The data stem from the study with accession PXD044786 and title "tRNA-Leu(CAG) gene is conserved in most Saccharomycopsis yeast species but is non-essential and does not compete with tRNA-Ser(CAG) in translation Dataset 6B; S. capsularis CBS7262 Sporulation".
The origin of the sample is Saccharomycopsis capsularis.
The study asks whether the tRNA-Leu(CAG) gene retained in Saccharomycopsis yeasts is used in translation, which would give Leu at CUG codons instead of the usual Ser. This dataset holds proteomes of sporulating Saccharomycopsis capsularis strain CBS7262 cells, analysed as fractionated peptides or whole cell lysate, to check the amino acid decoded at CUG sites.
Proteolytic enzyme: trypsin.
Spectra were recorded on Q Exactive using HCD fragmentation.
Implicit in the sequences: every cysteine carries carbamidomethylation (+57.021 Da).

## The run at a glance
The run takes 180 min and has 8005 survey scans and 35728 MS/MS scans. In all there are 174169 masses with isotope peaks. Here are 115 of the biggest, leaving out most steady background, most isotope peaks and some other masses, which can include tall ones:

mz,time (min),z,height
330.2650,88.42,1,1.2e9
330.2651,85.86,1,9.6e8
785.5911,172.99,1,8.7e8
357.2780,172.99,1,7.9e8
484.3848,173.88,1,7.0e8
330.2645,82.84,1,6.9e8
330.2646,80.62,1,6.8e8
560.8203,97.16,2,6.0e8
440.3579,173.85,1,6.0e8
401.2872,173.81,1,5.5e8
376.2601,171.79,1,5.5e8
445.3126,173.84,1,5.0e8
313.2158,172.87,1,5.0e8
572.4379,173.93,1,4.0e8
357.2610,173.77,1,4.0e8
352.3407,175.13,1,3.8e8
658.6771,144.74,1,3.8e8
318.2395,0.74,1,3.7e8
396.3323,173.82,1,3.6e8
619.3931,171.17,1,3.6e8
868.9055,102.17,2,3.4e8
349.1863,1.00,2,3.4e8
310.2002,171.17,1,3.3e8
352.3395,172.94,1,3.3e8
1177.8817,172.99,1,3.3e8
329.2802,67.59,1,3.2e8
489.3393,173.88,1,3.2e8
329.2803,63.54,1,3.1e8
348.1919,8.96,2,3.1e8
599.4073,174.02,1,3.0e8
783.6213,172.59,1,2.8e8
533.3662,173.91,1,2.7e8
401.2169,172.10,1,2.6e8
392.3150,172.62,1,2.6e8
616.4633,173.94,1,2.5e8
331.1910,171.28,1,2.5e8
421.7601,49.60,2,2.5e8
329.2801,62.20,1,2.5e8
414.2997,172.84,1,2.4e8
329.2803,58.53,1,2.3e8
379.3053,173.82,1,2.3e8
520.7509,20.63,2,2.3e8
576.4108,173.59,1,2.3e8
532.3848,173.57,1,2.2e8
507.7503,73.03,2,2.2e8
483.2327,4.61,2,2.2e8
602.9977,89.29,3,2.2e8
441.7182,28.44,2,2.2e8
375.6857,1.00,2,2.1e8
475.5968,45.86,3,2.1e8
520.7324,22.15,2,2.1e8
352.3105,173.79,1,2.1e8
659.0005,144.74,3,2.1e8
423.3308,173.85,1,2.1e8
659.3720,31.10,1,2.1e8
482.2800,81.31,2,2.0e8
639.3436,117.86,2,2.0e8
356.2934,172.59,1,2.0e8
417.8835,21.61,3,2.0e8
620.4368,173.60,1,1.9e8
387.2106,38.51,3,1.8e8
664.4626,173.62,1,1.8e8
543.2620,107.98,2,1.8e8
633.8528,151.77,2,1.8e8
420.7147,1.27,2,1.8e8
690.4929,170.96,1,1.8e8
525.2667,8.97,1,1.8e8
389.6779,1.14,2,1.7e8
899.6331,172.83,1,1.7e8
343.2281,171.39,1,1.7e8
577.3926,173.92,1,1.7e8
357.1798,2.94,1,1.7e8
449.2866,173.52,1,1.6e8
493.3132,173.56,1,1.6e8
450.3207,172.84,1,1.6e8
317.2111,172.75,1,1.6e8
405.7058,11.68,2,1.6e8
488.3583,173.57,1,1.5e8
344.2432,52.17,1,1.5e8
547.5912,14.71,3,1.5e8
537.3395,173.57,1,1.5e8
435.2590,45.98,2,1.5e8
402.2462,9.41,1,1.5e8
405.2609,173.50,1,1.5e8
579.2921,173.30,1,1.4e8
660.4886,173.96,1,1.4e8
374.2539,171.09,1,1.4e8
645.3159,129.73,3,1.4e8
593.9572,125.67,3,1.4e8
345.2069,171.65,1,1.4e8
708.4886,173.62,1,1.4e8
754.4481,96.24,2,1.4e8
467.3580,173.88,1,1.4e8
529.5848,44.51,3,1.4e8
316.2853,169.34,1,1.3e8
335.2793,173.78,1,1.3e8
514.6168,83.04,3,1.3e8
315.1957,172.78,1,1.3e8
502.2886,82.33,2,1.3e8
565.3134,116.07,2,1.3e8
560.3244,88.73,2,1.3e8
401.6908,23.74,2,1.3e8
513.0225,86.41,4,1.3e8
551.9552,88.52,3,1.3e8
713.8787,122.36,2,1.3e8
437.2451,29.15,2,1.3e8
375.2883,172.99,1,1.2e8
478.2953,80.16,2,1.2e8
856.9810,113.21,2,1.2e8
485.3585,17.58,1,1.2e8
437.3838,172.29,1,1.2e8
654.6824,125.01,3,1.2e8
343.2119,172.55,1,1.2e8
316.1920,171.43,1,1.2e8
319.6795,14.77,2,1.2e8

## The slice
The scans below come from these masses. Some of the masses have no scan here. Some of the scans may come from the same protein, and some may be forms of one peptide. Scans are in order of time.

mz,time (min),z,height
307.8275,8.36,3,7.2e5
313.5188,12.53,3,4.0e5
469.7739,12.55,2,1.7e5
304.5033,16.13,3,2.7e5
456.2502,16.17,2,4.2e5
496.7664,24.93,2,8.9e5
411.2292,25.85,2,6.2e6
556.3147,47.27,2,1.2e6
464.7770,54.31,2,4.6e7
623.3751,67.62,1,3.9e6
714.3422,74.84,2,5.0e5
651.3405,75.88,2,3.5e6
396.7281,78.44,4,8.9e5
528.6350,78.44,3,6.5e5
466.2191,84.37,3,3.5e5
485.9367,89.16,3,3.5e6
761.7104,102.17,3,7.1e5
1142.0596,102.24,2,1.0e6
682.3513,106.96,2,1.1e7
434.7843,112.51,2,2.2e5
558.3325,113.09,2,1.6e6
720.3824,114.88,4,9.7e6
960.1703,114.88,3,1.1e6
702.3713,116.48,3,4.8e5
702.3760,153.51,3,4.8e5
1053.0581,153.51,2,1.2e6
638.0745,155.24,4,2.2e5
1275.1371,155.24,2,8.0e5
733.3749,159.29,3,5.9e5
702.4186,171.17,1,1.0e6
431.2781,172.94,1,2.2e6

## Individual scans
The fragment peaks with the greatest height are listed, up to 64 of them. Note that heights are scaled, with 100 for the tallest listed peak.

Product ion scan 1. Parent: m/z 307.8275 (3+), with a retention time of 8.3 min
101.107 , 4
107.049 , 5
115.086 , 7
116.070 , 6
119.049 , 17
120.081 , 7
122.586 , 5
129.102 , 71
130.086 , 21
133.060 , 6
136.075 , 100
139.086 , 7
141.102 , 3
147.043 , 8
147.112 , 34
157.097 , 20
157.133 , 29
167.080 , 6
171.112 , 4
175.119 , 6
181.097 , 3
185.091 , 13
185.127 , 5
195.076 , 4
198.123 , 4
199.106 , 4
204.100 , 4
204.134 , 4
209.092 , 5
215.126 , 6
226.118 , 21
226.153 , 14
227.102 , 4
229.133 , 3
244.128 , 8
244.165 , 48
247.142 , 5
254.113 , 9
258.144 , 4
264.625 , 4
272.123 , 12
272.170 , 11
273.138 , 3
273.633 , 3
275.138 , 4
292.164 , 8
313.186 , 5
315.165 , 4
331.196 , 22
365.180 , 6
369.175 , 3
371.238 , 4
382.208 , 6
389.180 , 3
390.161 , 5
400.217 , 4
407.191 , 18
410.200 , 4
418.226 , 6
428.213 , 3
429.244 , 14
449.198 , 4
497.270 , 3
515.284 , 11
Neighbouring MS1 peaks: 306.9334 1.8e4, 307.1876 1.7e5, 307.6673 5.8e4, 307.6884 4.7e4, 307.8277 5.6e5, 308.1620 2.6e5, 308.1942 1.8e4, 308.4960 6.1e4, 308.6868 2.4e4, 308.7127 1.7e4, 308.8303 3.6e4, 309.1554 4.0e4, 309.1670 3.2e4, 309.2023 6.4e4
Candidate: YKDP[Oxidation]ASPK - 40%
Protein: Sphingolipid long chain base-responsive protein PIL1 (DASC09_023700, A0AAV5QL15, Saccharomycopsis crataegensis), if the peptide is right
Peak annotations: 147.112 -> y1; 244.165 -> y2; 122.586 -> y2++; 331.196 -> y3; 515.284 -> y5; 258.144 -> y5++; 292.164 -> b2; 407.191 -> b3; 204.100 -> b3++; 129.102 -> y1-H2O; 130.086 -> y1-NH3; 226.153 -> y2-H2O; 313.186 -> y3-H2O; 157.097 -> y3-H2O++; 497.270 -> y5-H2O; 275.138 -> b2-NH3; 389.180 -> b3-H2O; 390.161 -> b3-NH3; 185.091 -> int(P[Oxidation]A); 244.128 -> int(KD); 254.113 -> int(P[Oxidation]AS-H2O); 272.123 -> int(P[Oxidation]AS); 369.175 -> int(P[Oxidation]ASP); 428.213 -> int(KDP[Oxidation]A); 101.107 -> imm K; 136.075 -> imm Y

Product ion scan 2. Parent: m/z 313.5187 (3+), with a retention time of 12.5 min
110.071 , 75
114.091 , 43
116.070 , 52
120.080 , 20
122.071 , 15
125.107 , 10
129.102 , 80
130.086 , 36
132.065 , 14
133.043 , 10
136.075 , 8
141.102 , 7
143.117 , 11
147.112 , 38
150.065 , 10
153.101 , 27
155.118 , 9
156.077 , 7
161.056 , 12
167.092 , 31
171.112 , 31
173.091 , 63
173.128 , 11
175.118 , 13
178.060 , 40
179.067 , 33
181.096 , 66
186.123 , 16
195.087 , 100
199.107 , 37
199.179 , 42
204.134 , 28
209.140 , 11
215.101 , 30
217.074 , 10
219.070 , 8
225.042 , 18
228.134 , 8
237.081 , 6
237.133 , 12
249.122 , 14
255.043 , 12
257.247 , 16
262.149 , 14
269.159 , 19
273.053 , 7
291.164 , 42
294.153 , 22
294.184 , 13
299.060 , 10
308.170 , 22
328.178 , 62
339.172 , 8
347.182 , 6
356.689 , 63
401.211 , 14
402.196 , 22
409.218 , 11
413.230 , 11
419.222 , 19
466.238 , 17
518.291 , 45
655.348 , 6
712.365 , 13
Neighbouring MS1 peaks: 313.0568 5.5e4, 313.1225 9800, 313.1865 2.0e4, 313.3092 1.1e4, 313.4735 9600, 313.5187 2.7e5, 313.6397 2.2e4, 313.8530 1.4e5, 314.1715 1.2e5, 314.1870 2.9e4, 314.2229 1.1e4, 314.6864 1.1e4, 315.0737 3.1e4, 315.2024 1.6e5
Candidate: LIGHVQSGK - 99%
Protein: Ede1 protein (DASC09_058940, A0AAV5QWL4, Saccharomycopsis crataegensis)
Peak annotations: 147.112 -> y1; 204.134 -> y2; 291.164 -> y3; 419.222 -> y4; 518.291 -> y5; 655.348 -> y6; 328.178 -> y6++; 712.365 -> y7; 356.689 -> y7++; 413.230 -> y8++; 129.102 -> y1-H2O; 130.086 -> y1-NH3; 186.123 -> y2-H2O; 401.211 -> y4-H2O; 402.196 -> y4-NH3; 199.179 -> a2; 294.153 -> int(GHV); 308.170 -> int(IGH); 110.071 -> imm H

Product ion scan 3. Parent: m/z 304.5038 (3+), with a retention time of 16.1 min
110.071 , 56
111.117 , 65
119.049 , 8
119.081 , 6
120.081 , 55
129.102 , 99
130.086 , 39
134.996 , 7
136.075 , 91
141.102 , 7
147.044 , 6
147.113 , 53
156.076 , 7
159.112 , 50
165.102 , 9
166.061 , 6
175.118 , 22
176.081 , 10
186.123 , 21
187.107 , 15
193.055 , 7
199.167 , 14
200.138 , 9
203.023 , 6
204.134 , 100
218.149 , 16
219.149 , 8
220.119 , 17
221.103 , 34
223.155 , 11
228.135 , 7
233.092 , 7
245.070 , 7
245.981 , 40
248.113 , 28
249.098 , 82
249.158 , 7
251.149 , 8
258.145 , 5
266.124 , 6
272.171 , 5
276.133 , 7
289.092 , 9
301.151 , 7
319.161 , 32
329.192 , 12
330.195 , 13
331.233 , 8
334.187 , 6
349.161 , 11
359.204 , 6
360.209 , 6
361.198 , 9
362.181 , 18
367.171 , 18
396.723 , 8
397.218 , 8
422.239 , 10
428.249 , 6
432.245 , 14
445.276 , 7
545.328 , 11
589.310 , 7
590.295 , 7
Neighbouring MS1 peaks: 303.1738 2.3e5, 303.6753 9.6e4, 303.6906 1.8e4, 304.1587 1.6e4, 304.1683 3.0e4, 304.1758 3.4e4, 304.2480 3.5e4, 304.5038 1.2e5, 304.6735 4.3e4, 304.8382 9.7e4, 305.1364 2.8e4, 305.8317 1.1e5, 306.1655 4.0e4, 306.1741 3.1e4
Candidate: TQHILDGK - 99%
Protein: Hrp1 protein (DASC09_011350, A0AAV5QH73, Saccharomycopsis crataegensis)
Peak annotations: 147.113 -> y1; 204.134 -> y2; 319.161 -> y3; 432.245 -> y4; 545.328 -> y5; 228.135 -> y6+++; 367.171 -> b3; 129.102 -> y1-H2O; 130.086 -> y1-NH3; 186.123 -> y2-H2O; 187.107 -> y2-NH3; 301.151 -> y3-H2O; 396.723 -> y7-H2O++; 397.218 -> y7-NH3++; 349.161 -> b3-H2O; 110.071 -> imm H

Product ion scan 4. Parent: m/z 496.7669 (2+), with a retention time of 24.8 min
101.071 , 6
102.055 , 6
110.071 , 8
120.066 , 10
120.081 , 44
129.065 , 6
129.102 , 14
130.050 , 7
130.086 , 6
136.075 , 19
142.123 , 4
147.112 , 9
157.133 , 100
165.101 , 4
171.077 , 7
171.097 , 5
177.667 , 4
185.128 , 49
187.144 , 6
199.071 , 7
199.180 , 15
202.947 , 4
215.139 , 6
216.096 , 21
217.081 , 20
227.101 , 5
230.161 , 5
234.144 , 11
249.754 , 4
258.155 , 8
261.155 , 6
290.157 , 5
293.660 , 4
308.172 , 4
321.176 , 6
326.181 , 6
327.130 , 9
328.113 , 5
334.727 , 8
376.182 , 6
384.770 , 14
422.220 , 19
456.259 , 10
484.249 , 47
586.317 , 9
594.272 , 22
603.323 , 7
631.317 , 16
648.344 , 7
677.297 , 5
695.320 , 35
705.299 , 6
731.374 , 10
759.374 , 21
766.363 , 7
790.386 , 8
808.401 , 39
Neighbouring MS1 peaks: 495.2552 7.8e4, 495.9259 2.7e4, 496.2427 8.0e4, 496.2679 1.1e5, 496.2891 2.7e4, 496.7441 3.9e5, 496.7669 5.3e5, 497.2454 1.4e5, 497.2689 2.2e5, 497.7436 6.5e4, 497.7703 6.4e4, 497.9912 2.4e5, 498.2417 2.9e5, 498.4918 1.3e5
Candidate: AILTGDTSSK - 99%
Protein: Heat shock protein 70 (DASC09_056250, A0AAV5QUU3, Saccharomycopsis crataegensis)
Peak annotations: 147.112 -> y1; 234.144 -> y2; 321.176 -> y3; 422.220 -> y4; 594.272 -> y6; 695.320 -> y7; 808.401 -> y8; 185.128 -> b2; 129.102 -> y1-H2O; 130.086 -> y1-NH3; 790.386 -> y8-H2O; 157.133 -> a2; 187.144 -> int(LT-CO); 199.071 -> int(DT-H2O); 215.139 -> int(LT); 217.081 -> int(DT)

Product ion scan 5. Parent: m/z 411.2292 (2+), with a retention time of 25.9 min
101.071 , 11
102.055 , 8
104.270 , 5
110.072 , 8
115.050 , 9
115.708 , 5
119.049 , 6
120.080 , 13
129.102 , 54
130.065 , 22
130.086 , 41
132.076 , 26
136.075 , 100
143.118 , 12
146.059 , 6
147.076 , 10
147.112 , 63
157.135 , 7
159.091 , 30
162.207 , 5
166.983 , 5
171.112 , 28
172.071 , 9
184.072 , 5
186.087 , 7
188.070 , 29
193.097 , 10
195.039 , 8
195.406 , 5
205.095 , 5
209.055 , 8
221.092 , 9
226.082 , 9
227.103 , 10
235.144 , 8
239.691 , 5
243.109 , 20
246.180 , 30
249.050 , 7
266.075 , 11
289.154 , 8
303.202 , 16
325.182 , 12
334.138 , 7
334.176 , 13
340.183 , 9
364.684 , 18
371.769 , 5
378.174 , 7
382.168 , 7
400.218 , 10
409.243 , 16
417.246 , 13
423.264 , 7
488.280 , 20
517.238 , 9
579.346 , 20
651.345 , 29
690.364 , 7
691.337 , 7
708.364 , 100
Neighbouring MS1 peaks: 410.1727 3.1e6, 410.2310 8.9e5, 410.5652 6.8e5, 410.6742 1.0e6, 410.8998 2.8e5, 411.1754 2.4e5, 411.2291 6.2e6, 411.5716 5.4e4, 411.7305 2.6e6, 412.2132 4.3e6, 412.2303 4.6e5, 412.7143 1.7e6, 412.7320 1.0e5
Candidate: IGYANGVK - 99%
Protein: phosphoglucomutase (alpha-D-glucose-1,6-bisphosphate-dependent) (DASC09_050740, A0AAV5QSN5, Saccharomycopsis crataegensis)
Peak annotations: 147.112 -> y1; 246.180 -> y2; 303.202 -> y3; 417.246 -> y4; 488.280 -> y5; 651.345 -> y6; 708.364 -> y7; 171.112 -> b2; 334.176 -> b3; 129.102 -> y1-H2O; 130.086 -> y1-NH3; 400.218 -> y4-NH3; 691.337 -> y7-NH3; 143.118 -> a2; 172.071 -> int(NG); 186.087 -> int(AN); 193.097 -> int(GY-CO); 221.092 -> int(GY); 243.109 -> int(ANG); 136.075 -> imm Y

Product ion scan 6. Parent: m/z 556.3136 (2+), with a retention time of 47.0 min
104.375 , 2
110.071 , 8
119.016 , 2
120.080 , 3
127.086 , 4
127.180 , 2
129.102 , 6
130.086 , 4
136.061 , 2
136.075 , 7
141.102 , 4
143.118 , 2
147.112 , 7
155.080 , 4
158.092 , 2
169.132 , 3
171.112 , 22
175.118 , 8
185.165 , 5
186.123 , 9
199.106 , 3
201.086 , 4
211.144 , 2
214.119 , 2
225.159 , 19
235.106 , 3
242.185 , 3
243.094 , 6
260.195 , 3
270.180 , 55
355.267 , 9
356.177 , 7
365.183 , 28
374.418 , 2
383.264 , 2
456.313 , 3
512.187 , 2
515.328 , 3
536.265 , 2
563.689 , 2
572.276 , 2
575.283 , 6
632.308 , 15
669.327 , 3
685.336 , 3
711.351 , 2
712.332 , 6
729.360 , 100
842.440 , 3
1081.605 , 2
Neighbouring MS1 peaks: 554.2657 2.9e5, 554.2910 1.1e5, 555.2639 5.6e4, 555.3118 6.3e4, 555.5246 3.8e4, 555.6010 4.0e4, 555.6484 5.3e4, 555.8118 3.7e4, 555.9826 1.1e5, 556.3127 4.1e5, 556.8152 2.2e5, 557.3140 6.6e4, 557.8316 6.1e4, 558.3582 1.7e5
Candidate: IGVIPGGGGTQR - 99%
Protein: Enoyl-CoA hydratase (DASC09_001350, A0AAV5QEG3, Saccharomycopsis crataegensis)
Peak annotations: 175.118 -> y1; 575.283 -> y6; 632.308 -> y7; 729.360 -> y8; 365.183 -> y8++; 842.440 -> y9; 171.112 -> b2; 270.180 -> b3; 383.264 -> b4; 158.092 -> y1-NH3; 711.351 -> y8-H2O; 712.332 -> y8-NH3; 356.177 -> y8-H2O++; 143.118 -> a2; 242.185 -> a3; 355.267 -> a4; 127.086 -> int(PG-CO); 155.080 -> int(PG); 211.144 -> int(IP)

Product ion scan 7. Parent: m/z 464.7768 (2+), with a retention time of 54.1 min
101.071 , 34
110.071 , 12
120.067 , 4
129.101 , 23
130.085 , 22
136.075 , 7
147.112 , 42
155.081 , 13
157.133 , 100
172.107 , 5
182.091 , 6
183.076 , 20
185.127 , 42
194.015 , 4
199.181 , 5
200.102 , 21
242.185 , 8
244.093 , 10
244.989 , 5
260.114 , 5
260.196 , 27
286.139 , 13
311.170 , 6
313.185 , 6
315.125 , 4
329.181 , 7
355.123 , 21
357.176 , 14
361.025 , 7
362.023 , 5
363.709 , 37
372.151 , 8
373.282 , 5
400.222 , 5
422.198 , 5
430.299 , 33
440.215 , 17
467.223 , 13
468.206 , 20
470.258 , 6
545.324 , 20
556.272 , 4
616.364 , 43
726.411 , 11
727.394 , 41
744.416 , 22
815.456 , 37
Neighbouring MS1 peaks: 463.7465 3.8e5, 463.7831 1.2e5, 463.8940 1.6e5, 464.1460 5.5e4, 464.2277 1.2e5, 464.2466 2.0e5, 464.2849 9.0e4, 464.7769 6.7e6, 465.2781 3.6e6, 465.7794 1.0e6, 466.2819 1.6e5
Candidate: LAQADGLLK - 99%
Protein: 40S ribosomal protein S21 (DASC09_016710, A0AAV5QI46, Saccharomycopsis crataegensis)
Peak annotations: 147.112 -> y1; 260.196 -> y2; 373.282 -> y3; 430.299 -> y4; 545.324 -> y5; 616.364 -> y6; 744.416 -> y7; 815.456 -> y8; 185.127 -> b2; 313.185 -> b3; 556.272 -> b6; 129.101 -> y1-H2O; 130.085 -> y1-NH3; 242.185 -> y2-H2O; 726.411 -> y7-H2O; 727.394 -> y7-NH3; 363.709 -> y7-H2O++; 157.133 -> a2; 172.107 -> int(AQ-CO); 200.102 -> int(AQ); 244.093 -> int(ADG); 286.139 -> int(DGL); 315.125 -> int(QAD); 357.176 -> int(ADGL); 372.151 -> int(QADG); 101.071 -> imm Q

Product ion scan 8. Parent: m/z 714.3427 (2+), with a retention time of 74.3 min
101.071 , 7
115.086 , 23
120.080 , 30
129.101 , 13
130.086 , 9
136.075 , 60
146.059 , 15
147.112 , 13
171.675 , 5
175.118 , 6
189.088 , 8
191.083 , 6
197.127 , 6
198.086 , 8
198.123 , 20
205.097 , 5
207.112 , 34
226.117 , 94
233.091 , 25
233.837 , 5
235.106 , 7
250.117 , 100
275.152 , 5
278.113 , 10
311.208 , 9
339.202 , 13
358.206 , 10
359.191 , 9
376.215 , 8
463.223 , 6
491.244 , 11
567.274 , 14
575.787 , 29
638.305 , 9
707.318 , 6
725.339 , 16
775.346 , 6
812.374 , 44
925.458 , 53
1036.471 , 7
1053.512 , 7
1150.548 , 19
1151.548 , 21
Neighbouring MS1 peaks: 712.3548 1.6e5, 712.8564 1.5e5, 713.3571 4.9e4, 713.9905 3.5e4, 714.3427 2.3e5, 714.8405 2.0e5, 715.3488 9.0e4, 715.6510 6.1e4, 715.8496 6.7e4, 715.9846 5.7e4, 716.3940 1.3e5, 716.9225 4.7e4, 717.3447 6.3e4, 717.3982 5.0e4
Candidate: NYPQISSFDQTK - 99%
Protein: Uncharacterized protein (DASC09_041820, A0AAV5QQH1, Saccharomycopsis crataegensis)
Peak annotations: 147.112 -> y1; 376.215 -> y3; 491.244 -> y4; 638.305 -> y5; 725.339 -> y6; 812.374 -> y7; 925.458 -> y8; 1053.512 -> y9; 575.787 -> y10++; 278.113 -> b2; 129.101 -> y1-H2O; 130.086 -> y1-NH3; 358.206 -> y3-H2O; 359.191 -> y3-NH3; 567.274 -> y10-NH3++; 250.117 -> a2; 198.123 -> int(PQ-CO); 207.112 -> int(SF-CO); 226.117 -> int(PQ); 235.106 -> int(SF); 339.202 -> int(PQI); 101.071 -> imm Q; 120.080 -> imm F; 136.075 -> imm Y

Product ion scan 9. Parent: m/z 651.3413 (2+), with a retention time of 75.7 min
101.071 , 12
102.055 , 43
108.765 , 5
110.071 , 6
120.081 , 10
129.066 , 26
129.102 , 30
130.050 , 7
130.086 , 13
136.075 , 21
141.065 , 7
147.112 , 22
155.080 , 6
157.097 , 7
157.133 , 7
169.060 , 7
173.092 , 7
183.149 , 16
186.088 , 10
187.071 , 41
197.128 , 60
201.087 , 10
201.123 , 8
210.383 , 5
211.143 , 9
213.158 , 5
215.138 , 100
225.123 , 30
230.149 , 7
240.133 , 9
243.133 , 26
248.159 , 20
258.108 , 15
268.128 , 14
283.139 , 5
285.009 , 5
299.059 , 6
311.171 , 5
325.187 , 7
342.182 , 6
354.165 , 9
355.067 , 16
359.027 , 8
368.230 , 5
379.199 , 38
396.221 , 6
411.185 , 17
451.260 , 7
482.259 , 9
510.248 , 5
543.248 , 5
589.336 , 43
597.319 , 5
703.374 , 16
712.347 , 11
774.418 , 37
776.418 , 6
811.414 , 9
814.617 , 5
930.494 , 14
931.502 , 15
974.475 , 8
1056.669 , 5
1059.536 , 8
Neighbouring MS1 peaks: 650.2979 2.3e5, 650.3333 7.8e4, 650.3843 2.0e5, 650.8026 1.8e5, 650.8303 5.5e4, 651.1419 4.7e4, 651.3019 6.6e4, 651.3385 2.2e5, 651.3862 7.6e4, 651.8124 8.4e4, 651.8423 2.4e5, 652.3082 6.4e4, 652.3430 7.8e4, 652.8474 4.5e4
Candidate: ELEGVANPIMTK - 99%
Protein: a variant or close relative of Heat shock protein 70 (DASC09_056250, A0AAV5QUU3, Saccharomycopsis crataegensis)
Peak annotations: 147.112 -> y1; 248.159 -> y2; 379.199 -> y3; 589.336 -> y5; 703.374 -> y6; 774.418 -> y7; 930.494 -> y9; 1059.536 -> y10; 243.133 -> b2; 129.102 -> y1-H2O; 130.086 -> y1-NH3; 230.149 -> y2-H2O; 225.123 -> b2-H2O; 354.165 -> b3-H2O; 411.185 -> b4-H2O; 510.248 -> b5-H2O; 102.055 -> a1; 215.138 -> a2; 157.097 -> int(GV); 169.060 -> int(EG-H2O); 183.149 -> int(PI-CO); 186.088 -> int(AN); 187.071 -> int(EG); 211.143 -> int(PI); 283.139 -> int(ANP); 325.187 -> int(NPI); 342.182 -> int(PIM); 396.221 -> int(ANPI); 931.502 -> y9 M+1

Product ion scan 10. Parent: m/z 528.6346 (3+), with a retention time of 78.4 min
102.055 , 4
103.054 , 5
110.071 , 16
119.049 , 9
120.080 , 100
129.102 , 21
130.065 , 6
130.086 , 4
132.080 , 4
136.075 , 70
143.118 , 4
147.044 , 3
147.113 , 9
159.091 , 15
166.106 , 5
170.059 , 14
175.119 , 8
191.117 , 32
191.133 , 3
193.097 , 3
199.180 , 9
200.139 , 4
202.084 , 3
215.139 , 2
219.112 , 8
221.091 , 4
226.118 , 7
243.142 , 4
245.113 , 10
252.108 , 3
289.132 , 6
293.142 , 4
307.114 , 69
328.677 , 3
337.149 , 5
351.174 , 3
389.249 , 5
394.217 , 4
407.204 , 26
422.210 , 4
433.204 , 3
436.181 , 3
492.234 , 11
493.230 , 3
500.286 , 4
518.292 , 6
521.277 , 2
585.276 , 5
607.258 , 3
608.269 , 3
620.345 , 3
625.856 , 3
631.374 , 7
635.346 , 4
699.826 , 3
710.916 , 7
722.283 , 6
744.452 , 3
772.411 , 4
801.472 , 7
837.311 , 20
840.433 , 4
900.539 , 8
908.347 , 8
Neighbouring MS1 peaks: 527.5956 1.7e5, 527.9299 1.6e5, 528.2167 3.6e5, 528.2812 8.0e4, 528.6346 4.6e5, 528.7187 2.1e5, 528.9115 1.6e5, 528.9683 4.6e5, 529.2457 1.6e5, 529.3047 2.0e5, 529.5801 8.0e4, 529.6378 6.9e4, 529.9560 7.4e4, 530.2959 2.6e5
Candidate: YGLNHVVGLIENKK - 99%
Protein: 60S ribosomal protein L8 (DASC09_023730, A0AAV5QJU0, Saccharomycopsis crataegensis)
Peak annotations: 147.113 -> y1; 389.249 -> y3; 518.292 -> y4; 631.374 -> y5; 744.452 -> y6; 801.472 -> y7; 900.539 -> y8; 625.856 -> y11++; 710.916 -> y13++; 221.091 -> b2; 585.276 -> b5; 293.142 -> b5++; 840.433 -> b8; 129.102 -> y1-H2O; 130.086 -> y1-NH3; 500.286 -> y4-H2O; 193.097 -> a2; 351.174 -> int(NHV); 422.210 -> int(GLNH); 102.055 -> imm E; 110.071 -> imm H; 136.075 -> imm Y

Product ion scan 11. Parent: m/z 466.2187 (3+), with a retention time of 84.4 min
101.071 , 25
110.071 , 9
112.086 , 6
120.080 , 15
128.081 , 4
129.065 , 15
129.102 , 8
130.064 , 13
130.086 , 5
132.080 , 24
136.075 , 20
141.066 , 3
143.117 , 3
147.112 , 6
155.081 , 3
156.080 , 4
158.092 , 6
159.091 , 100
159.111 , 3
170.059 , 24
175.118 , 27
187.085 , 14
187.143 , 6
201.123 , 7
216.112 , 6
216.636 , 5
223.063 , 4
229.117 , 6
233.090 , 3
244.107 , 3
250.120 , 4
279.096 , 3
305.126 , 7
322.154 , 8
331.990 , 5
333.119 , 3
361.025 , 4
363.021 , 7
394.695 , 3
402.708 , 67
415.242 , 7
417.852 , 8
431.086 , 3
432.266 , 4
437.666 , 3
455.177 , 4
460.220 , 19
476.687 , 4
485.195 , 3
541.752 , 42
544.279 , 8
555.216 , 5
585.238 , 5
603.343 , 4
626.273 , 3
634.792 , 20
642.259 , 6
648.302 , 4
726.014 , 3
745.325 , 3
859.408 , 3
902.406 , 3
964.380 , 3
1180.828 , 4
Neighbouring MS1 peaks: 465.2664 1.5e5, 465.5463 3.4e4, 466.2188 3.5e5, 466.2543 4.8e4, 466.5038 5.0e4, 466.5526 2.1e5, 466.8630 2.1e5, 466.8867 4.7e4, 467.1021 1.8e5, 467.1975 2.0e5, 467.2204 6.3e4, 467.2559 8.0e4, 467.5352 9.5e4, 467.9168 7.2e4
Candidate: GAWYDGWETRR - 99%
Protein: allantoicase (DASC09_032760, A0AAV5QML4, Saccharomycopsis crataegensis)
Peak annotations: 175.118 -> y1; 432.266 -> y3; 216.636 -> y3++; 402.708 -> y6++; 460.220 -> y7++; 541.752 -> y8++; 634.792 -> y9++; 129.065 -> b2; 158.092 -> y1-NH3; 415.242 -> y3-NH3; 544.279 -> y4-NH3; 902.406 -> y7-NH3; 626.273 -> y9-NH3++; 101.071 -> a2; 216.112 -> int(GW-CO); 244.107 -> int(GW); 279.096 -> int(YD); 112.086 -> imm R-NH3; 136.075 -> imm Y; 159.091 -> imm W

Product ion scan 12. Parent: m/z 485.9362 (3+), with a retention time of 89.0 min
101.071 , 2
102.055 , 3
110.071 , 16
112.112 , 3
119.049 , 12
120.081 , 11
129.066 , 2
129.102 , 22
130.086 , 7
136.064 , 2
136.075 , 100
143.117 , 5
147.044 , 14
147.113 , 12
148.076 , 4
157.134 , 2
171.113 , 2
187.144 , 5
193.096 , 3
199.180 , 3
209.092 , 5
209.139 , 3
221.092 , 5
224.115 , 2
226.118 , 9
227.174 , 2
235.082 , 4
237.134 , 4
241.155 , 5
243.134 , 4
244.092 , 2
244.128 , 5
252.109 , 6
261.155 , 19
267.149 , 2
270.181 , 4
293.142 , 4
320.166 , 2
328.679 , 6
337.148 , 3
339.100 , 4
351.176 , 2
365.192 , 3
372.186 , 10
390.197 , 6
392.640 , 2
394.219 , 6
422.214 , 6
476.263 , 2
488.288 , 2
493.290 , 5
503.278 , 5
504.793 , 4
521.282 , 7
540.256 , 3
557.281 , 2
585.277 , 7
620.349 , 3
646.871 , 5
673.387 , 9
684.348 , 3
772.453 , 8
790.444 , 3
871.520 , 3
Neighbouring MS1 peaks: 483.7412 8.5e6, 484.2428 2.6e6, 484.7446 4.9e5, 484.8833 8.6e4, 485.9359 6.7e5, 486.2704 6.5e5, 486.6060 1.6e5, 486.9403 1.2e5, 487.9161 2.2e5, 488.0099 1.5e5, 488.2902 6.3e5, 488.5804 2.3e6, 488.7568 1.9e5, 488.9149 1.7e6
Compared with scan 10, this peptide measures about 128.10 Da lighter. The peaks in common include that scan's b2, b5, b5++ and y1. Shifted by that mass: scan 10's y3 to 261.155 (y2 here), y4 to 390.197 (y3 here), y5 to 503.278 (y4 here), y7 to 673.387 (y6 here), y8 to 772.453 (y7 here).
Candidate: YGLNHVVGLIENK - 99%
Protein: 60S ribosomal protein L8 (DASC09_023730, A0AAV5QJU0, Saccharomycopsis crataegensis)
Peak annotations: 147.113 -> y1; 261.155 -> y2; 390.197 -> y3; 503.278 -> y4; 673.387 -> y6; 772.453 -> y7; 871.520 -> y8; 504.793 -> y9++; 646.871 -> y12++; 221.092 -> b2; 585.277 -> b5; 293.142 -> b5++; 684.348 -> b6; 129.102 -> y1-H2O; 130.086 -> y1-NH3; 244.128 -> y2-NH3; 372.186 -> y3-H2O; 328.679 -> y6-NH3++; 193.096 -> a2; 557.281 -> a5; 143.117 -> int(GL-CO); 171.113 -> int(GL); 199.180 -> int(LI-CO); 209.139 -> int(HV-CO); 224.115 -> int(NH-CO); 227.174 -> int(LI); 237.134 -> int(HV); 243.134 -> int(IE); 244.092 -> int(EN); 252.109 -> int(NH); 270.181 -> int(VGL); 351.176 -> int(NHV); 365.192 -> int(LNH); 422.214 -> int(GLNH); 102.055 -> imm E; 110.071 -> imm H; 136.075 -> imm Y

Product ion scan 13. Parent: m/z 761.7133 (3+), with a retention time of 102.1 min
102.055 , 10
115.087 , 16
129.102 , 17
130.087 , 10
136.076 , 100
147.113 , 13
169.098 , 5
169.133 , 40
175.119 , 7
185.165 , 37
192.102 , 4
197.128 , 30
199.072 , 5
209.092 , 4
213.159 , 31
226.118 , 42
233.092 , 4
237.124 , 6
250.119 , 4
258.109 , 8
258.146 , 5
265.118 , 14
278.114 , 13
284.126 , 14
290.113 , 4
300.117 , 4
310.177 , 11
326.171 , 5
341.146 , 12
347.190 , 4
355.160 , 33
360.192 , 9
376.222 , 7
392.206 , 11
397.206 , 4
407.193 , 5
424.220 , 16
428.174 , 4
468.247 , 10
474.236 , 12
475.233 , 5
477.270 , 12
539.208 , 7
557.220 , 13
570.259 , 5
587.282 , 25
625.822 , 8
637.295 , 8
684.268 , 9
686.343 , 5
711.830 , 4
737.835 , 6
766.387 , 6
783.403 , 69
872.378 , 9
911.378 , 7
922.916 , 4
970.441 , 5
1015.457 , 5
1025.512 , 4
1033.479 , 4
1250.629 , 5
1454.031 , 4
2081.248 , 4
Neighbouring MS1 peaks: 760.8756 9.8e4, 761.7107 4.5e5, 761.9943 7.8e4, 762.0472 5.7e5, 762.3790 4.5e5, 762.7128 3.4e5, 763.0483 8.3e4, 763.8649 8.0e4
Candidate: LVYTPEDGSAPQEIPVYNYK - 99%
Protein: Isocitrate dehydrogenase [NADP] (DASC09_058140, A0AAV5QV52, Saccharomycopsis crataegensis)
Peak annotations: 147.113 -> y1; 310.177 -> y2; 424.220 -> y3; 587.282 -> y4; 686.343 -> y5; 783.403 -> y6; 392.206 -> y6++; 1025.512 -> y8; 1250.629 -> y10; 625.822 -> y10++; 213.159 -> b2; 376.222 -> b3; 477.270 -> b4; 1033.479 -> b10; 129.102 -> y1-H2O; 130.087 -> y1-NH3; 407.193 -> y3-NH3; 570.259 -> y4-NH3; 766.387 -> y6-NH3; 1015.457 -> b10-H2O; 185.165 -> a2; 169.098 -> int(AP); 169.133 -> int(PV-CO); 197.128 -> int(PV); 226.118 -> int(PQ); 237.124 -> int(YT-CO); 250.119 -> int(YN-CO); 258.109 -> int(QE); 265.118 -> int(YT); 278.114 -> int(YN); 355.160 -> int(PQE); 360.192 -> int(PVY); 468.247 -> int(PQEI); 474.236 -> int(PVYN); 557.220 -> int(PEDGSA); 637.295 -> int(PVYNY); 102.055 -> imm E; 136.076 -> imm Y

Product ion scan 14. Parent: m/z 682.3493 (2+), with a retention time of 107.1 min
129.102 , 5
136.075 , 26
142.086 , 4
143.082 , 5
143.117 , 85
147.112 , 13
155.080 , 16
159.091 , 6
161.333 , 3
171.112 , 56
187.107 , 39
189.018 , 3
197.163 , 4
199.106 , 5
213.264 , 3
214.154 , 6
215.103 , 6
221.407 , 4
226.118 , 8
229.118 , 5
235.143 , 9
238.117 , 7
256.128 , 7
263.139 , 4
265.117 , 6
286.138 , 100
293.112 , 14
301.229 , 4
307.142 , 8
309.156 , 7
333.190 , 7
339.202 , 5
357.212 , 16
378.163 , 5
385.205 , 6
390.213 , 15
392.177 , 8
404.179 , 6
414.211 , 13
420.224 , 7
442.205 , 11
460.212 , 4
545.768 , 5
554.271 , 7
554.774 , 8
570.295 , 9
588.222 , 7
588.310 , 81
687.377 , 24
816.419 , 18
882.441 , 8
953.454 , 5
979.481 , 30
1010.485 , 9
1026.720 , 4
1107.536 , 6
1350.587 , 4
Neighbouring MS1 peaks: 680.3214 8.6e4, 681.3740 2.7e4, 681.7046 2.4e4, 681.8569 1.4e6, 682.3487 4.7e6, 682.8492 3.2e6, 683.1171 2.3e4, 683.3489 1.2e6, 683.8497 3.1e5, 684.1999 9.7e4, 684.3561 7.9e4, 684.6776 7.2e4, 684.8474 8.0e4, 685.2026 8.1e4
Candidate: GLN[Deamidated]VYEVPTGWK - 90%
Protein: phosphoglucomutase (alpha-D-glucose-1,6-bisphosphate-dependent) (DASC09_050740, A0AAV5QSN5, Saccharomycopsis crataegensis)
Peak annotations: 147.112 -> y1; 333.190 -> y2; 390.213 -> y3; 588.310 -> y5; 687.377 -> y6; 816.419 -> y7; 979.481 -> y8; 171.112 -> b2; 286.138 -> b3; 385.205 -> b4; 129.102 -> y1-H2O; 570.295 -> y5-H2O; 143.117 -> a2; 357.212 -> a4; 187.107 -> int(N[Deamidated]V-CO); 199.106 -> int(PT); 215.103 -> int(N[Deamidated]V); 229.118 -> int(LN[Deamidated]); 235.143 -> int(VY-CO); 238.117 -> int(PTG-H2O); 256.128 -> int(PTG); 263.139 -> int(VY); 265.117 -> int(YE-CO); 293.112 -> int(YE); 378.163 -> int(N[Deamidated]VY); 392.177 -> int(VYE); 442.205 -> int(PTGW); 136.075 -> imm Y; 159.091 -> imm W

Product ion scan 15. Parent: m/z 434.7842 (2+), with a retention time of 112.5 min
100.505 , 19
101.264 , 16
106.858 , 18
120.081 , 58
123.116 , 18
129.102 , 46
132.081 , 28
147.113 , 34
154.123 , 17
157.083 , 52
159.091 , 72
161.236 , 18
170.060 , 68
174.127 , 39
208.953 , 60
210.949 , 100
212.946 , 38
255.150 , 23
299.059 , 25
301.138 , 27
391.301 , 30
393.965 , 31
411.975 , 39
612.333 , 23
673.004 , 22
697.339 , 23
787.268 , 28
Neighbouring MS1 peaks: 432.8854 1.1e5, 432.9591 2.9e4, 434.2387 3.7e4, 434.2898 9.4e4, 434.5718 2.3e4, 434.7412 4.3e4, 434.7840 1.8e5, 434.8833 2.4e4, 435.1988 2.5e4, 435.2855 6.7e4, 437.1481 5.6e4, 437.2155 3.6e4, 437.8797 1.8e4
Candidate: unidentified

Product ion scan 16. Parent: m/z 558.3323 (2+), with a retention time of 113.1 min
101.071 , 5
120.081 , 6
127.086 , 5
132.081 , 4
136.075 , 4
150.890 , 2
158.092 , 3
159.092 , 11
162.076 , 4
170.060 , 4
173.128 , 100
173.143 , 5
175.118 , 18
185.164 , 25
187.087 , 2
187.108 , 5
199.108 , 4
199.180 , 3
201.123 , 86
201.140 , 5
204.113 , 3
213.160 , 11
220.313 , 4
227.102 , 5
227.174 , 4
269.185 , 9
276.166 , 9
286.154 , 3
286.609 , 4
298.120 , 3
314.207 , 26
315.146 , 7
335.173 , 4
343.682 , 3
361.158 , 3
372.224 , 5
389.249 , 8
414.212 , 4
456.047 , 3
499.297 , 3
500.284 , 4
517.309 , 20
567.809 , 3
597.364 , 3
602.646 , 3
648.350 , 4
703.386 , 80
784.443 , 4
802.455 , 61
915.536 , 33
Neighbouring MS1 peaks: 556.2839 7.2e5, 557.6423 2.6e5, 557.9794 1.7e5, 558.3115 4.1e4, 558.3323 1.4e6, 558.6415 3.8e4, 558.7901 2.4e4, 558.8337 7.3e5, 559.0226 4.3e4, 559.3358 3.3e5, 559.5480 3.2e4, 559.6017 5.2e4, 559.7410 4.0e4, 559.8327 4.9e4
Candidate: SLIVWQLTR - 99%
Protein: Small ribosomal subunit protein RACK1 (DASC09_035280, A0AAV5QN41, Saccharomycopsis crataegensis)
Peak annotations: 175.118 -> y1; 276.166 -> y2; 389.249 -> y3; 517.309 -> y4; 703.386 -> y5; 802.455 -> y6; 915.536 -> y7; 201.123 -> b2; 314.207 -> b3; 158.092 -> y1-NH3; 372.224 -> y3-NH3; 499.297 -> y4-H2O; 500.284 -> y4-NH3; 343.682 -> y5-NH3++; 784.443 -> y6-H2O; 173.128 -> a2; 185.164 -> int(IV-CO); 199.180 -> int(LI-CO); 213.160 -> int(IV); 227.174 -> int(LI); 286.154 -> int(VW); 315.146 -> int(WQ); 414.212 -> int(VWQ); 101.071 -> imm Q; 159.092 -> imm W

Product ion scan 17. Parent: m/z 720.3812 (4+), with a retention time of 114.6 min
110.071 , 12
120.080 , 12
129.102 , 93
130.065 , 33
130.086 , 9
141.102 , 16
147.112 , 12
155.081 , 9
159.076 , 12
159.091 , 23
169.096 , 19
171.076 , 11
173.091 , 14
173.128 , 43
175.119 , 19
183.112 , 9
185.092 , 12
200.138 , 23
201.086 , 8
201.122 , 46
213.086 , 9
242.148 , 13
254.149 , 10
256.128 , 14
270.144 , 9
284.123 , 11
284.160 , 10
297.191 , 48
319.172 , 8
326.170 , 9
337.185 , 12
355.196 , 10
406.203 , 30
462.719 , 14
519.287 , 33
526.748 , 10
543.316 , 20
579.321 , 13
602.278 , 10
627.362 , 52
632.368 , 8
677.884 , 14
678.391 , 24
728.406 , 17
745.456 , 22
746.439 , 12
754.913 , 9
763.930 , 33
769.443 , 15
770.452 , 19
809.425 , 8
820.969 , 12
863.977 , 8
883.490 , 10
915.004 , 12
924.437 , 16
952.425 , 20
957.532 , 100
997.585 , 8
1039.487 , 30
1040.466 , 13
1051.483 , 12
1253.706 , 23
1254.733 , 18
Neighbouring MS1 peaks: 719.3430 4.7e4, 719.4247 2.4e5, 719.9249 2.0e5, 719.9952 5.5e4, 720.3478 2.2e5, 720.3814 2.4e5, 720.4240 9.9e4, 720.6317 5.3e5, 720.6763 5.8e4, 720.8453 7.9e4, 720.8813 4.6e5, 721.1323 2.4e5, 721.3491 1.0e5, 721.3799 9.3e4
Candidate: GTLEGHNGWVTSLATTPAKPDLLLSGSR - 99%
Protein: Small ribosomal subunit protein RACK1 (DASC09_035280, A0AAV5QN41, Saccharomycopsis crataegensis)
Peak annotations: 175.119 -> y1; 319.172 -> y3; 406.203 -> y4; 519.287 -> y5; 632.368 -> y6; 745.456 -> y7; 957.532 -> y9; 543.316 -> y10++; 1253.706 -> y12; 627.362 -> y12++; 677.884 -> y13++; 728.406 -> y14++; 763.930 -> y15++; 863.977 -> y17++; 159.076 -> b2; 952.425 -> b9; 1051.483 -> b10; 754.913 -> y15-H2O++; 254.149 -> b3-H2O; 270.144 -> int(TPA); 297.191 -> int(PAK); 326.170 -> int(PDL); 110.071 -> imm H; 159.091 -> imm W

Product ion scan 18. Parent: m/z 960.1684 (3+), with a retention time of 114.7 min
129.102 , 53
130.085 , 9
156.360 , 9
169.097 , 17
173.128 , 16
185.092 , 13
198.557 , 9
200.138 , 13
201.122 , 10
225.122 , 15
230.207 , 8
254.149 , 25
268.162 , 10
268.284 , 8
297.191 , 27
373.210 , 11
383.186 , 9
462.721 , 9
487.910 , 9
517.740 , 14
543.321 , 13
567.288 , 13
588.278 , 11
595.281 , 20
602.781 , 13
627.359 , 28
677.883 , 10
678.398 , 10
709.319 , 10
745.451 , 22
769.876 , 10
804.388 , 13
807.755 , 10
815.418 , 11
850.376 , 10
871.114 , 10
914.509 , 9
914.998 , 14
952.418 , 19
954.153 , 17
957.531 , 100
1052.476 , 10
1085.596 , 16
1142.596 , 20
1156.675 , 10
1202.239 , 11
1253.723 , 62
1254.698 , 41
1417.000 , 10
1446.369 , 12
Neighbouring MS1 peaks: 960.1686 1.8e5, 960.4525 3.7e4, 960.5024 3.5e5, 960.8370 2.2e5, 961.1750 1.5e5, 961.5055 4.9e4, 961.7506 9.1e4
Same neutral mass as scan 17, at another charge and at about the same time. Recurring here: that scan's b9, y7, y9, y10++, y12, y12++ and y13++.
Candidate: GTLEGHNGWVTSLATTPAKPDLLLSGSR - 90%
Protein: Small ribosomal subunit protein RACK1 (DASC09_035280, A0AAV5QN41, Saccharomycopsis crataegensis)
Peak annotations: 745.451 -> y7; 957.531 -> y9; 543.321 -> y10++; 1156.675 -> y11; 1253.723 -> y12; 627.359 -> y12++; 677.883 -> y13++; 914.509 -> y18++; 1085.596 -> y21++; 1142.596 -> y22++; 595.281 -> b6; 709.319 -> b7; 952.418 -> b9; 254.149 -> b3-H2O; 383.186 -> b4-H2O; 517.740 -> b10-NH3++; 804.388 -> b16-H2O++; 567.288 -> a6; 954.153 -> prec-H2O+++; 169.097 -> int(PA); 173.128 -> int(VT-CO); 200.138 -> int(AK); 201.122 -> int(VT); 297.191 -> int(PAK)

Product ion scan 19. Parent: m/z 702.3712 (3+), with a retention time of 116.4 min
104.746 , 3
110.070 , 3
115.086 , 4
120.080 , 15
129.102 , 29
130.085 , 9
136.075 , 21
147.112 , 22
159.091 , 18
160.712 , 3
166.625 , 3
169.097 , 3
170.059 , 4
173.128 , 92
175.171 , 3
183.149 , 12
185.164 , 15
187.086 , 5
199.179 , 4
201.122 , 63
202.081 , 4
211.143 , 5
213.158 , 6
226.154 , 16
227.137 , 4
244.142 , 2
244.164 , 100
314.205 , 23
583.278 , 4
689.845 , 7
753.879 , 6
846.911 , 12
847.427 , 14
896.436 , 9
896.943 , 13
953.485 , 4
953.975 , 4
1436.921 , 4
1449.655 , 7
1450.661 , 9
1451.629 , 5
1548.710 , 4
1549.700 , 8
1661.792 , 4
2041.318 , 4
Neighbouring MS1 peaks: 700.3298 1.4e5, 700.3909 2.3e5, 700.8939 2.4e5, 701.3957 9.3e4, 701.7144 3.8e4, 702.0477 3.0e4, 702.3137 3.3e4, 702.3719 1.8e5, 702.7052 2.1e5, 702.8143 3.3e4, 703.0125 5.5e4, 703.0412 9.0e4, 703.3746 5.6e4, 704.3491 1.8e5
Candidate: SLIVWQLTRD[Methyl]DSNYGVPK - 15% or SLIVWQLTRDD[Methyl]SNYGVPK - 15% or SLIVWQLTR[Methyl]DDSNYGVPK - 5%
Protein: Small ribosomal subunit protein RACK1 (DASC09_035280, A0AAV5QN41, Saccharomycopsis crataegensis), if the peptide is right
Peak annotations (best match): 147.112 -> y1; 244.164 -> y2; 689.845 -> y12++; 753.879 -> y13++; 846.911 -> y14++; 201.122 -> b2; 314.205 -> b3; 129.102 -> y1-H2O; 130.085 -> y1-NH3; 226.154 -> y2-H2O; 227.137 -> y2-NH3; 173.128 -> a2; 185.164 -> int(IV-CO); 202.081 -> int(SN); 213.158 -> int(IV); 136.075 -> imm Y; 159.091 -> imm W

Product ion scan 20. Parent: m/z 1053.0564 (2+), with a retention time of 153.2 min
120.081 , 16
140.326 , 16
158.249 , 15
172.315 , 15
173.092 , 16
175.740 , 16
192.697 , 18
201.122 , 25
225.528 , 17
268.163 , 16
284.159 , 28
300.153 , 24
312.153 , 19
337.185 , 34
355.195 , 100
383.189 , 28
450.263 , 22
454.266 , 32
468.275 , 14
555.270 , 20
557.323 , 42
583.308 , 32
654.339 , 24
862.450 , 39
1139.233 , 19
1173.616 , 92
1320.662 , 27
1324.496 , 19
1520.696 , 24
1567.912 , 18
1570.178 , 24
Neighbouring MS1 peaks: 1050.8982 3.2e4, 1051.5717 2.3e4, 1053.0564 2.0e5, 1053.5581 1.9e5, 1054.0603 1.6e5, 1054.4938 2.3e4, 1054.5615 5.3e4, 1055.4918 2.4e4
Candidate: LSITAVEAFPVDAFSPEAIK - 90%
Protein: ATP synthase subunit delta, mitochondrial (DASC09_038030, A0AAV5QQP6, Saccharomycopsis crataegensis)
Peak annotations: 557.323 -> y5; 862.450 -> y8; 1173.616 -> y11; 1320.662 -> y12; 201.122 -> b2; 468.275 -> b5-H2O; 300.153 -> int(AVE); 312.153 -> int(PVD); 383.189 -> int(PVDA); 120.081 -> imm F

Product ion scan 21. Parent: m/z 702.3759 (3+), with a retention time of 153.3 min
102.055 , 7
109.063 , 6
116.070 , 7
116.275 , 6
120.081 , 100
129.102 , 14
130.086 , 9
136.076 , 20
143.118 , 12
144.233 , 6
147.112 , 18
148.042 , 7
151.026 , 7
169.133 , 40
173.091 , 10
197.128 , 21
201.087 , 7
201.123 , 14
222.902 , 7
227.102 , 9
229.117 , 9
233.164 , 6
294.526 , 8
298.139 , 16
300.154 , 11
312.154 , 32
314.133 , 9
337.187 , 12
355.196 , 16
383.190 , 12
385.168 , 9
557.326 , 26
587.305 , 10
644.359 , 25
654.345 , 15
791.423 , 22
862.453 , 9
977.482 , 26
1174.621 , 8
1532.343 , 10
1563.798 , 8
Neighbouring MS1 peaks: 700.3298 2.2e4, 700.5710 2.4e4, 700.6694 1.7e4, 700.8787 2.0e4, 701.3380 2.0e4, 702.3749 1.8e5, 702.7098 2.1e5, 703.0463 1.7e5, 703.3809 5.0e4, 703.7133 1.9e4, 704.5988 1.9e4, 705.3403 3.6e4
The same neutral mass as scan 20, at another charge and at about the same time. Recurring here: scan 20's b2, y5 and y8.
Candidate: LSITAVEAFPVDAFSPEAIK - 90%
Protein: ATP synthase subunit delta, mitochondrial (DASC09_038030, A0AAV5QQP6, Saccharomycopsis crataegensis)
Peak annotations: 147.112 -> y1; 557.326 -> y5; 644.359 -> y6; 791.423 -> y7; 862.453 -> y8; 977.482 -> y9; 587.305 -> y11++; 201.123 -> b2; 129.102 -> y1-H2O; 130.086 -> y1-NH3; 169.133 -> int(PV-CO); 173.091 -> int(TA); 197.128 -> int(PV); 201.087 -> int(EA); 227.102 -> int(PE); 229.117 -> int(VE); 298.139 -> int(PEA); 300.154 -> int(AVE); 312.154 -> int(PVD); 314.133 -> int(SPE); 383.190 -> int(PVDA); 385.168 -> int(SPEA); 102.055 -> imm E; 120.081 -> imm F

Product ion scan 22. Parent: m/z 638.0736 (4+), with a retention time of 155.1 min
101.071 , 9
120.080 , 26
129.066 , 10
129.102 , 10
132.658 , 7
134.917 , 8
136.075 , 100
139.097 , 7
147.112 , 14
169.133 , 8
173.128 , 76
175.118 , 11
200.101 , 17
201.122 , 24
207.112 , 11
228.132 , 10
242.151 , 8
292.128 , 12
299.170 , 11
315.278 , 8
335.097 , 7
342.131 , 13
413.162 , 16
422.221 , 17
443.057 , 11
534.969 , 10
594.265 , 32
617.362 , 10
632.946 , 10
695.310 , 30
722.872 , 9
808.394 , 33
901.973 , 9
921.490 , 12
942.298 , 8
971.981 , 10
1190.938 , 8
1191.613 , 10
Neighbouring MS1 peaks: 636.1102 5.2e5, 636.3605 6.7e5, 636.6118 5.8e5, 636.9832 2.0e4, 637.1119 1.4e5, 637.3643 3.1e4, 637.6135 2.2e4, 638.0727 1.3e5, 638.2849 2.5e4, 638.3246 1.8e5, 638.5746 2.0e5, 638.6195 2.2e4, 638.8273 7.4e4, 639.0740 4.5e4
Relative to scan 4, this peptide measures about 1556.75 Da heavier. Recurring here: that scan's y1, y4, y6, y7 and y8.
Candidate: SINPDEAVAYGAAVQAAILTGDTSSK - 90%
Protein: Heat shock protein 70 (DASC09_056250, A0AAV5QUU3, Saccharomycopsis crataegensis)
Peak annotations: 147.112 -> y1; 422.221 -> y4; 594.265 -> y6; 695.310 -> y7; 808.394 -> y8; 921.490 -> y9; 1191.613 -> y12; 201.122 -> b2; 129.102 -> y1-H2O; 173.128 -> a2; 129.066 -> int(GA); 200.101 -> int(QA); 228.132 -> int(IN); 292.128 -> int(AYG); 299.170 -> int(AVQ); 413.162 -> int(PDEA); 101.071 -> imm Q; 136.075 -> imm Y

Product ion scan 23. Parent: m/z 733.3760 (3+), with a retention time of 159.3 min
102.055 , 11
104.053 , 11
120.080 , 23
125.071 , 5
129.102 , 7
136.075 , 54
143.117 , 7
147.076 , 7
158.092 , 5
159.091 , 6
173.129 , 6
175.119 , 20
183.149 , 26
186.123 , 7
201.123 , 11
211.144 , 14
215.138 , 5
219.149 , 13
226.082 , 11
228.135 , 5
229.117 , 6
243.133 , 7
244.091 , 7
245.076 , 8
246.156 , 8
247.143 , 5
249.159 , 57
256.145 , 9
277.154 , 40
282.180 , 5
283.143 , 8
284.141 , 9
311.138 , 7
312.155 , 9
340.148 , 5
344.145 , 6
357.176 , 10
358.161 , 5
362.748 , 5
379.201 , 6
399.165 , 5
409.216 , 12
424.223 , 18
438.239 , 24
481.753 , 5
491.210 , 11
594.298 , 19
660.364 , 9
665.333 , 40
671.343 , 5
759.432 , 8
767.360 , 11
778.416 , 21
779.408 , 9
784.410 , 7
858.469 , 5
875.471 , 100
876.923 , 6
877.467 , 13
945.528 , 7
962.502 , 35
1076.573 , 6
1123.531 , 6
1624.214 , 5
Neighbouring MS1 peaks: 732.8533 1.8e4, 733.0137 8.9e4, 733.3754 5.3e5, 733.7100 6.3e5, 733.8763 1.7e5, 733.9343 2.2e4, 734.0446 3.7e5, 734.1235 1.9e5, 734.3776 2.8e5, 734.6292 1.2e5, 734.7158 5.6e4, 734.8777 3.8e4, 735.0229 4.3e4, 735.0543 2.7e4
Candidate: IYFVQ[Deamidated]DIENLSPLANAYAR - 70% or IYFVQDIEN[Deamidated]LSPLANAYAR - 15%
Protein: Bifunctional phosphoribosylaminoimidazolecarboxamide formyltransferase/IMP cyclohydrolase (DASC09_018750, A0AAV5QJJ6, Saccharomycopsis crataegensis)
Peak annotations (best match): 175.119 -> y1; 246.156 -> y2; 409.216 -> y3; 594.298 -> y5; 665.333 -> y6; 778.416 -> y7; 875.471 -> y8; 438.239 -> y8++; 962.502 -> y9; 481.753 -> y9++; 277.154 -> b2; 424.223 -> b3; 767.360 -> b6; 1123.531 -> b9; 158.092 -> y1-NH3; 249.159 -> a2; 173.129 -> int(LS-CO); 183.149 -> int(PL-CO); 201.123 -> int(LS); 211.144 -> int(PL); 215.138 -> int(IE-CO); 219.149 -> int(FV-CO); 226.082 -> int(EN-H2O); 228.135 -> int(NL); 229.117 -> int(VQ[Deamidated]); 243.133 -> int(IE); 244.091 -> int(EN); 245.076 -> int(Q[Deamidated]D); 247.143 -> int(FV); 282.180 -> int(PLA); 283.143 -> int(YF-CO); 311.138 -> int(YF); 344.145 -> int(VQ[Deamidated]D); 357.176 -> int(IEN); 358.161 -> int(Q[Deamidated]DI); 491.210 -> int(FVQ[Deamidated]D); 102.055 -> imm E; 120.080 -> imm F; 136.075 -> imm Y

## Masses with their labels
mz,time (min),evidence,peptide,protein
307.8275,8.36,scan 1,YKDP[Oxidation]ASPK (only a guess),"Sphingolipid long chain base-responsive protein PIL1 (A0AAV5QL15), if the peptide is right"
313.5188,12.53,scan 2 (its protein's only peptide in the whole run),LIGHVQSGK,Ede1 protein (A0AAV5QWL4) (rests on one peptide)
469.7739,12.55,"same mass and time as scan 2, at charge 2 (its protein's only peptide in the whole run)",LIGHVQSGK,Ede1 protein (A0AAV5QWL4) (rests on one peptide)
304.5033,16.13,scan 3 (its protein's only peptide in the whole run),TQHILDGK,Hrp1 protein (A0AAV5QH73) (rests on one peptide)
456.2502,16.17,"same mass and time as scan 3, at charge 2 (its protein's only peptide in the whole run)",TQHILDGK,Hrp1 protein (A0AAV5QH73) (rests on one peptide)
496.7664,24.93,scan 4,AILTGDTSSK,Heat shock protein 70 (A0AAV5QUU3)
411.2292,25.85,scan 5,IGYANGVK,"phosphoglucomutase (alpha-D-glucose-1,6-bisphosphate-dependent) (A0AAV5QSN5)"
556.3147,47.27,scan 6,IGVIPGGGGTQR,Enoyl-CoA hydratase (A0AAV5QEG3)
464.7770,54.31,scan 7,LAQADGLLK,40S ribosomal protein S21 (A0AAV5QI46)
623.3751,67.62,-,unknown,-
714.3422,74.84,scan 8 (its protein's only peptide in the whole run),NYPQISSFDQTK,Uncharacterized protein (A0AAV5QQH1) (rests on one peptide)
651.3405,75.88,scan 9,ELEGVANPIMTK,a variant or close relative of Heat shock protein 70 (A0AAV5QUU3)
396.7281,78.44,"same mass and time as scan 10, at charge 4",YGLNHVVGLIENKK,60S ribosomal protein L8 (A0AAV5QJU0)
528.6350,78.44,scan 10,YGLNHVVGLIENKK,60S ribosomal protein L8 (A0AAV5QJU0)
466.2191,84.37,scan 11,GAWYDGWETRR,allantoicase (A0AAV5QML4)
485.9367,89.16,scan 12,YGLNHVVGLIENK,60S ribosomal protein L8 (A0AAV5QJU0)
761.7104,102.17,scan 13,LVYTPEDGSAPQEIPVYNYK,Isocitrate dehydrogenase [NADP] (A0AAV5QV52)
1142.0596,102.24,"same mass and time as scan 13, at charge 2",LVYTPEDGSAPQEIPVYNYK,Isocitrate dehydrogenase [NADP] (A0AAV5QV52)
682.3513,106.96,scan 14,GLN[Deamidated]VYEVPTGWK,"phosphoglucomutase (alpha-D-glucose-1,6-bisphosphate-dependent) (A0AAV5QSN5)"
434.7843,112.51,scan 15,unknown,-
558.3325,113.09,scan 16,SLIVWQLTR,Small ribosomal subunit protein RACK1 (A0AAV5QN41)
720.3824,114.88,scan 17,GTLEGHNGWVTSLATTPAKPDLLLSGSR,Small ribosomal subunit protein RACK1 (A0AAV5QN41)
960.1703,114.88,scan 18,GTLEGHNGWVTSLATTPAKPDLLLSGSR,Small ribosomal subunit protein RACK1 (A0AAV5QN41)
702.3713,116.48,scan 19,SLIVWQLTRD[Methyl]DSNYGVPK (only a guess),"Small ribosomal subunit protein RACK1 (A0AAV5QN41), if the peptide is right"
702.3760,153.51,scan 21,LSITAVEAFPVDAFSPEAIK,"ATP synthase subunit delta, mitochondrial (A0AAV5QQP6)"
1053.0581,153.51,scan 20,LSITAVEAFPVDAFSPEAIK,"ATP synthase subunit delta, mitochondrial (A0AAV5QQP6)"
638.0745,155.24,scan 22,SINPDEAVAYGAAVQAAILTGDTSSK,Heat shock protein 70 (A0AAV5QUU3)
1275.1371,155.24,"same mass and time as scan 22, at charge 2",SINPDEAVAYGAAVQAAILTGDTSSK,Heat shock protein 70 (A0AAV5QUU3)
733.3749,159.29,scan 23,IYFVQ[Deamidated]DIENLSPLANAYAR (uncertain),Bifunctional phosphoribosylaminoimidazolecarboxamide formyltransferase/IMP cyclohydrolase (A0AAV5QJJ6)
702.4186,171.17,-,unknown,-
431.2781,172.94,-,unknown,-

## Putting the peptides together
- Scans 4, 9 and 22: 3 peptides of Heat shock protein 70 (DASC09_056250, A0AAV5QUU3, Saccharomycopsis crataegensis) or of its close relatives.
- Scans 5 and 14: 2 peptides of phosphoglucomutase (alpha-D-glucose-1,6-bisphosphate-dependent) (DASC09_050740, A0AAV5QSN5, Saccharomycopsis crataegensis). These scans cover residues 78-85 and 347-358 of its 565 residues.
- Scans 10 and 12: 2 peptides of 60S ribosomal protein L8 (DASC09_023730, A0AAV5QJU0, Saccharomycopsis crataegensis). These scans cover residues 135-148 of its 260 residues.
- Scans 16, 17 and 18: 2 peptides of Small ribosomal subunit protein RACK1 (DASC09_035280, A0AAV5QN41, Saccharomycopsis crataegensis). These scans cover residues 11-38 and 41-49 of its 313 residues. Scan 19 may belong here too.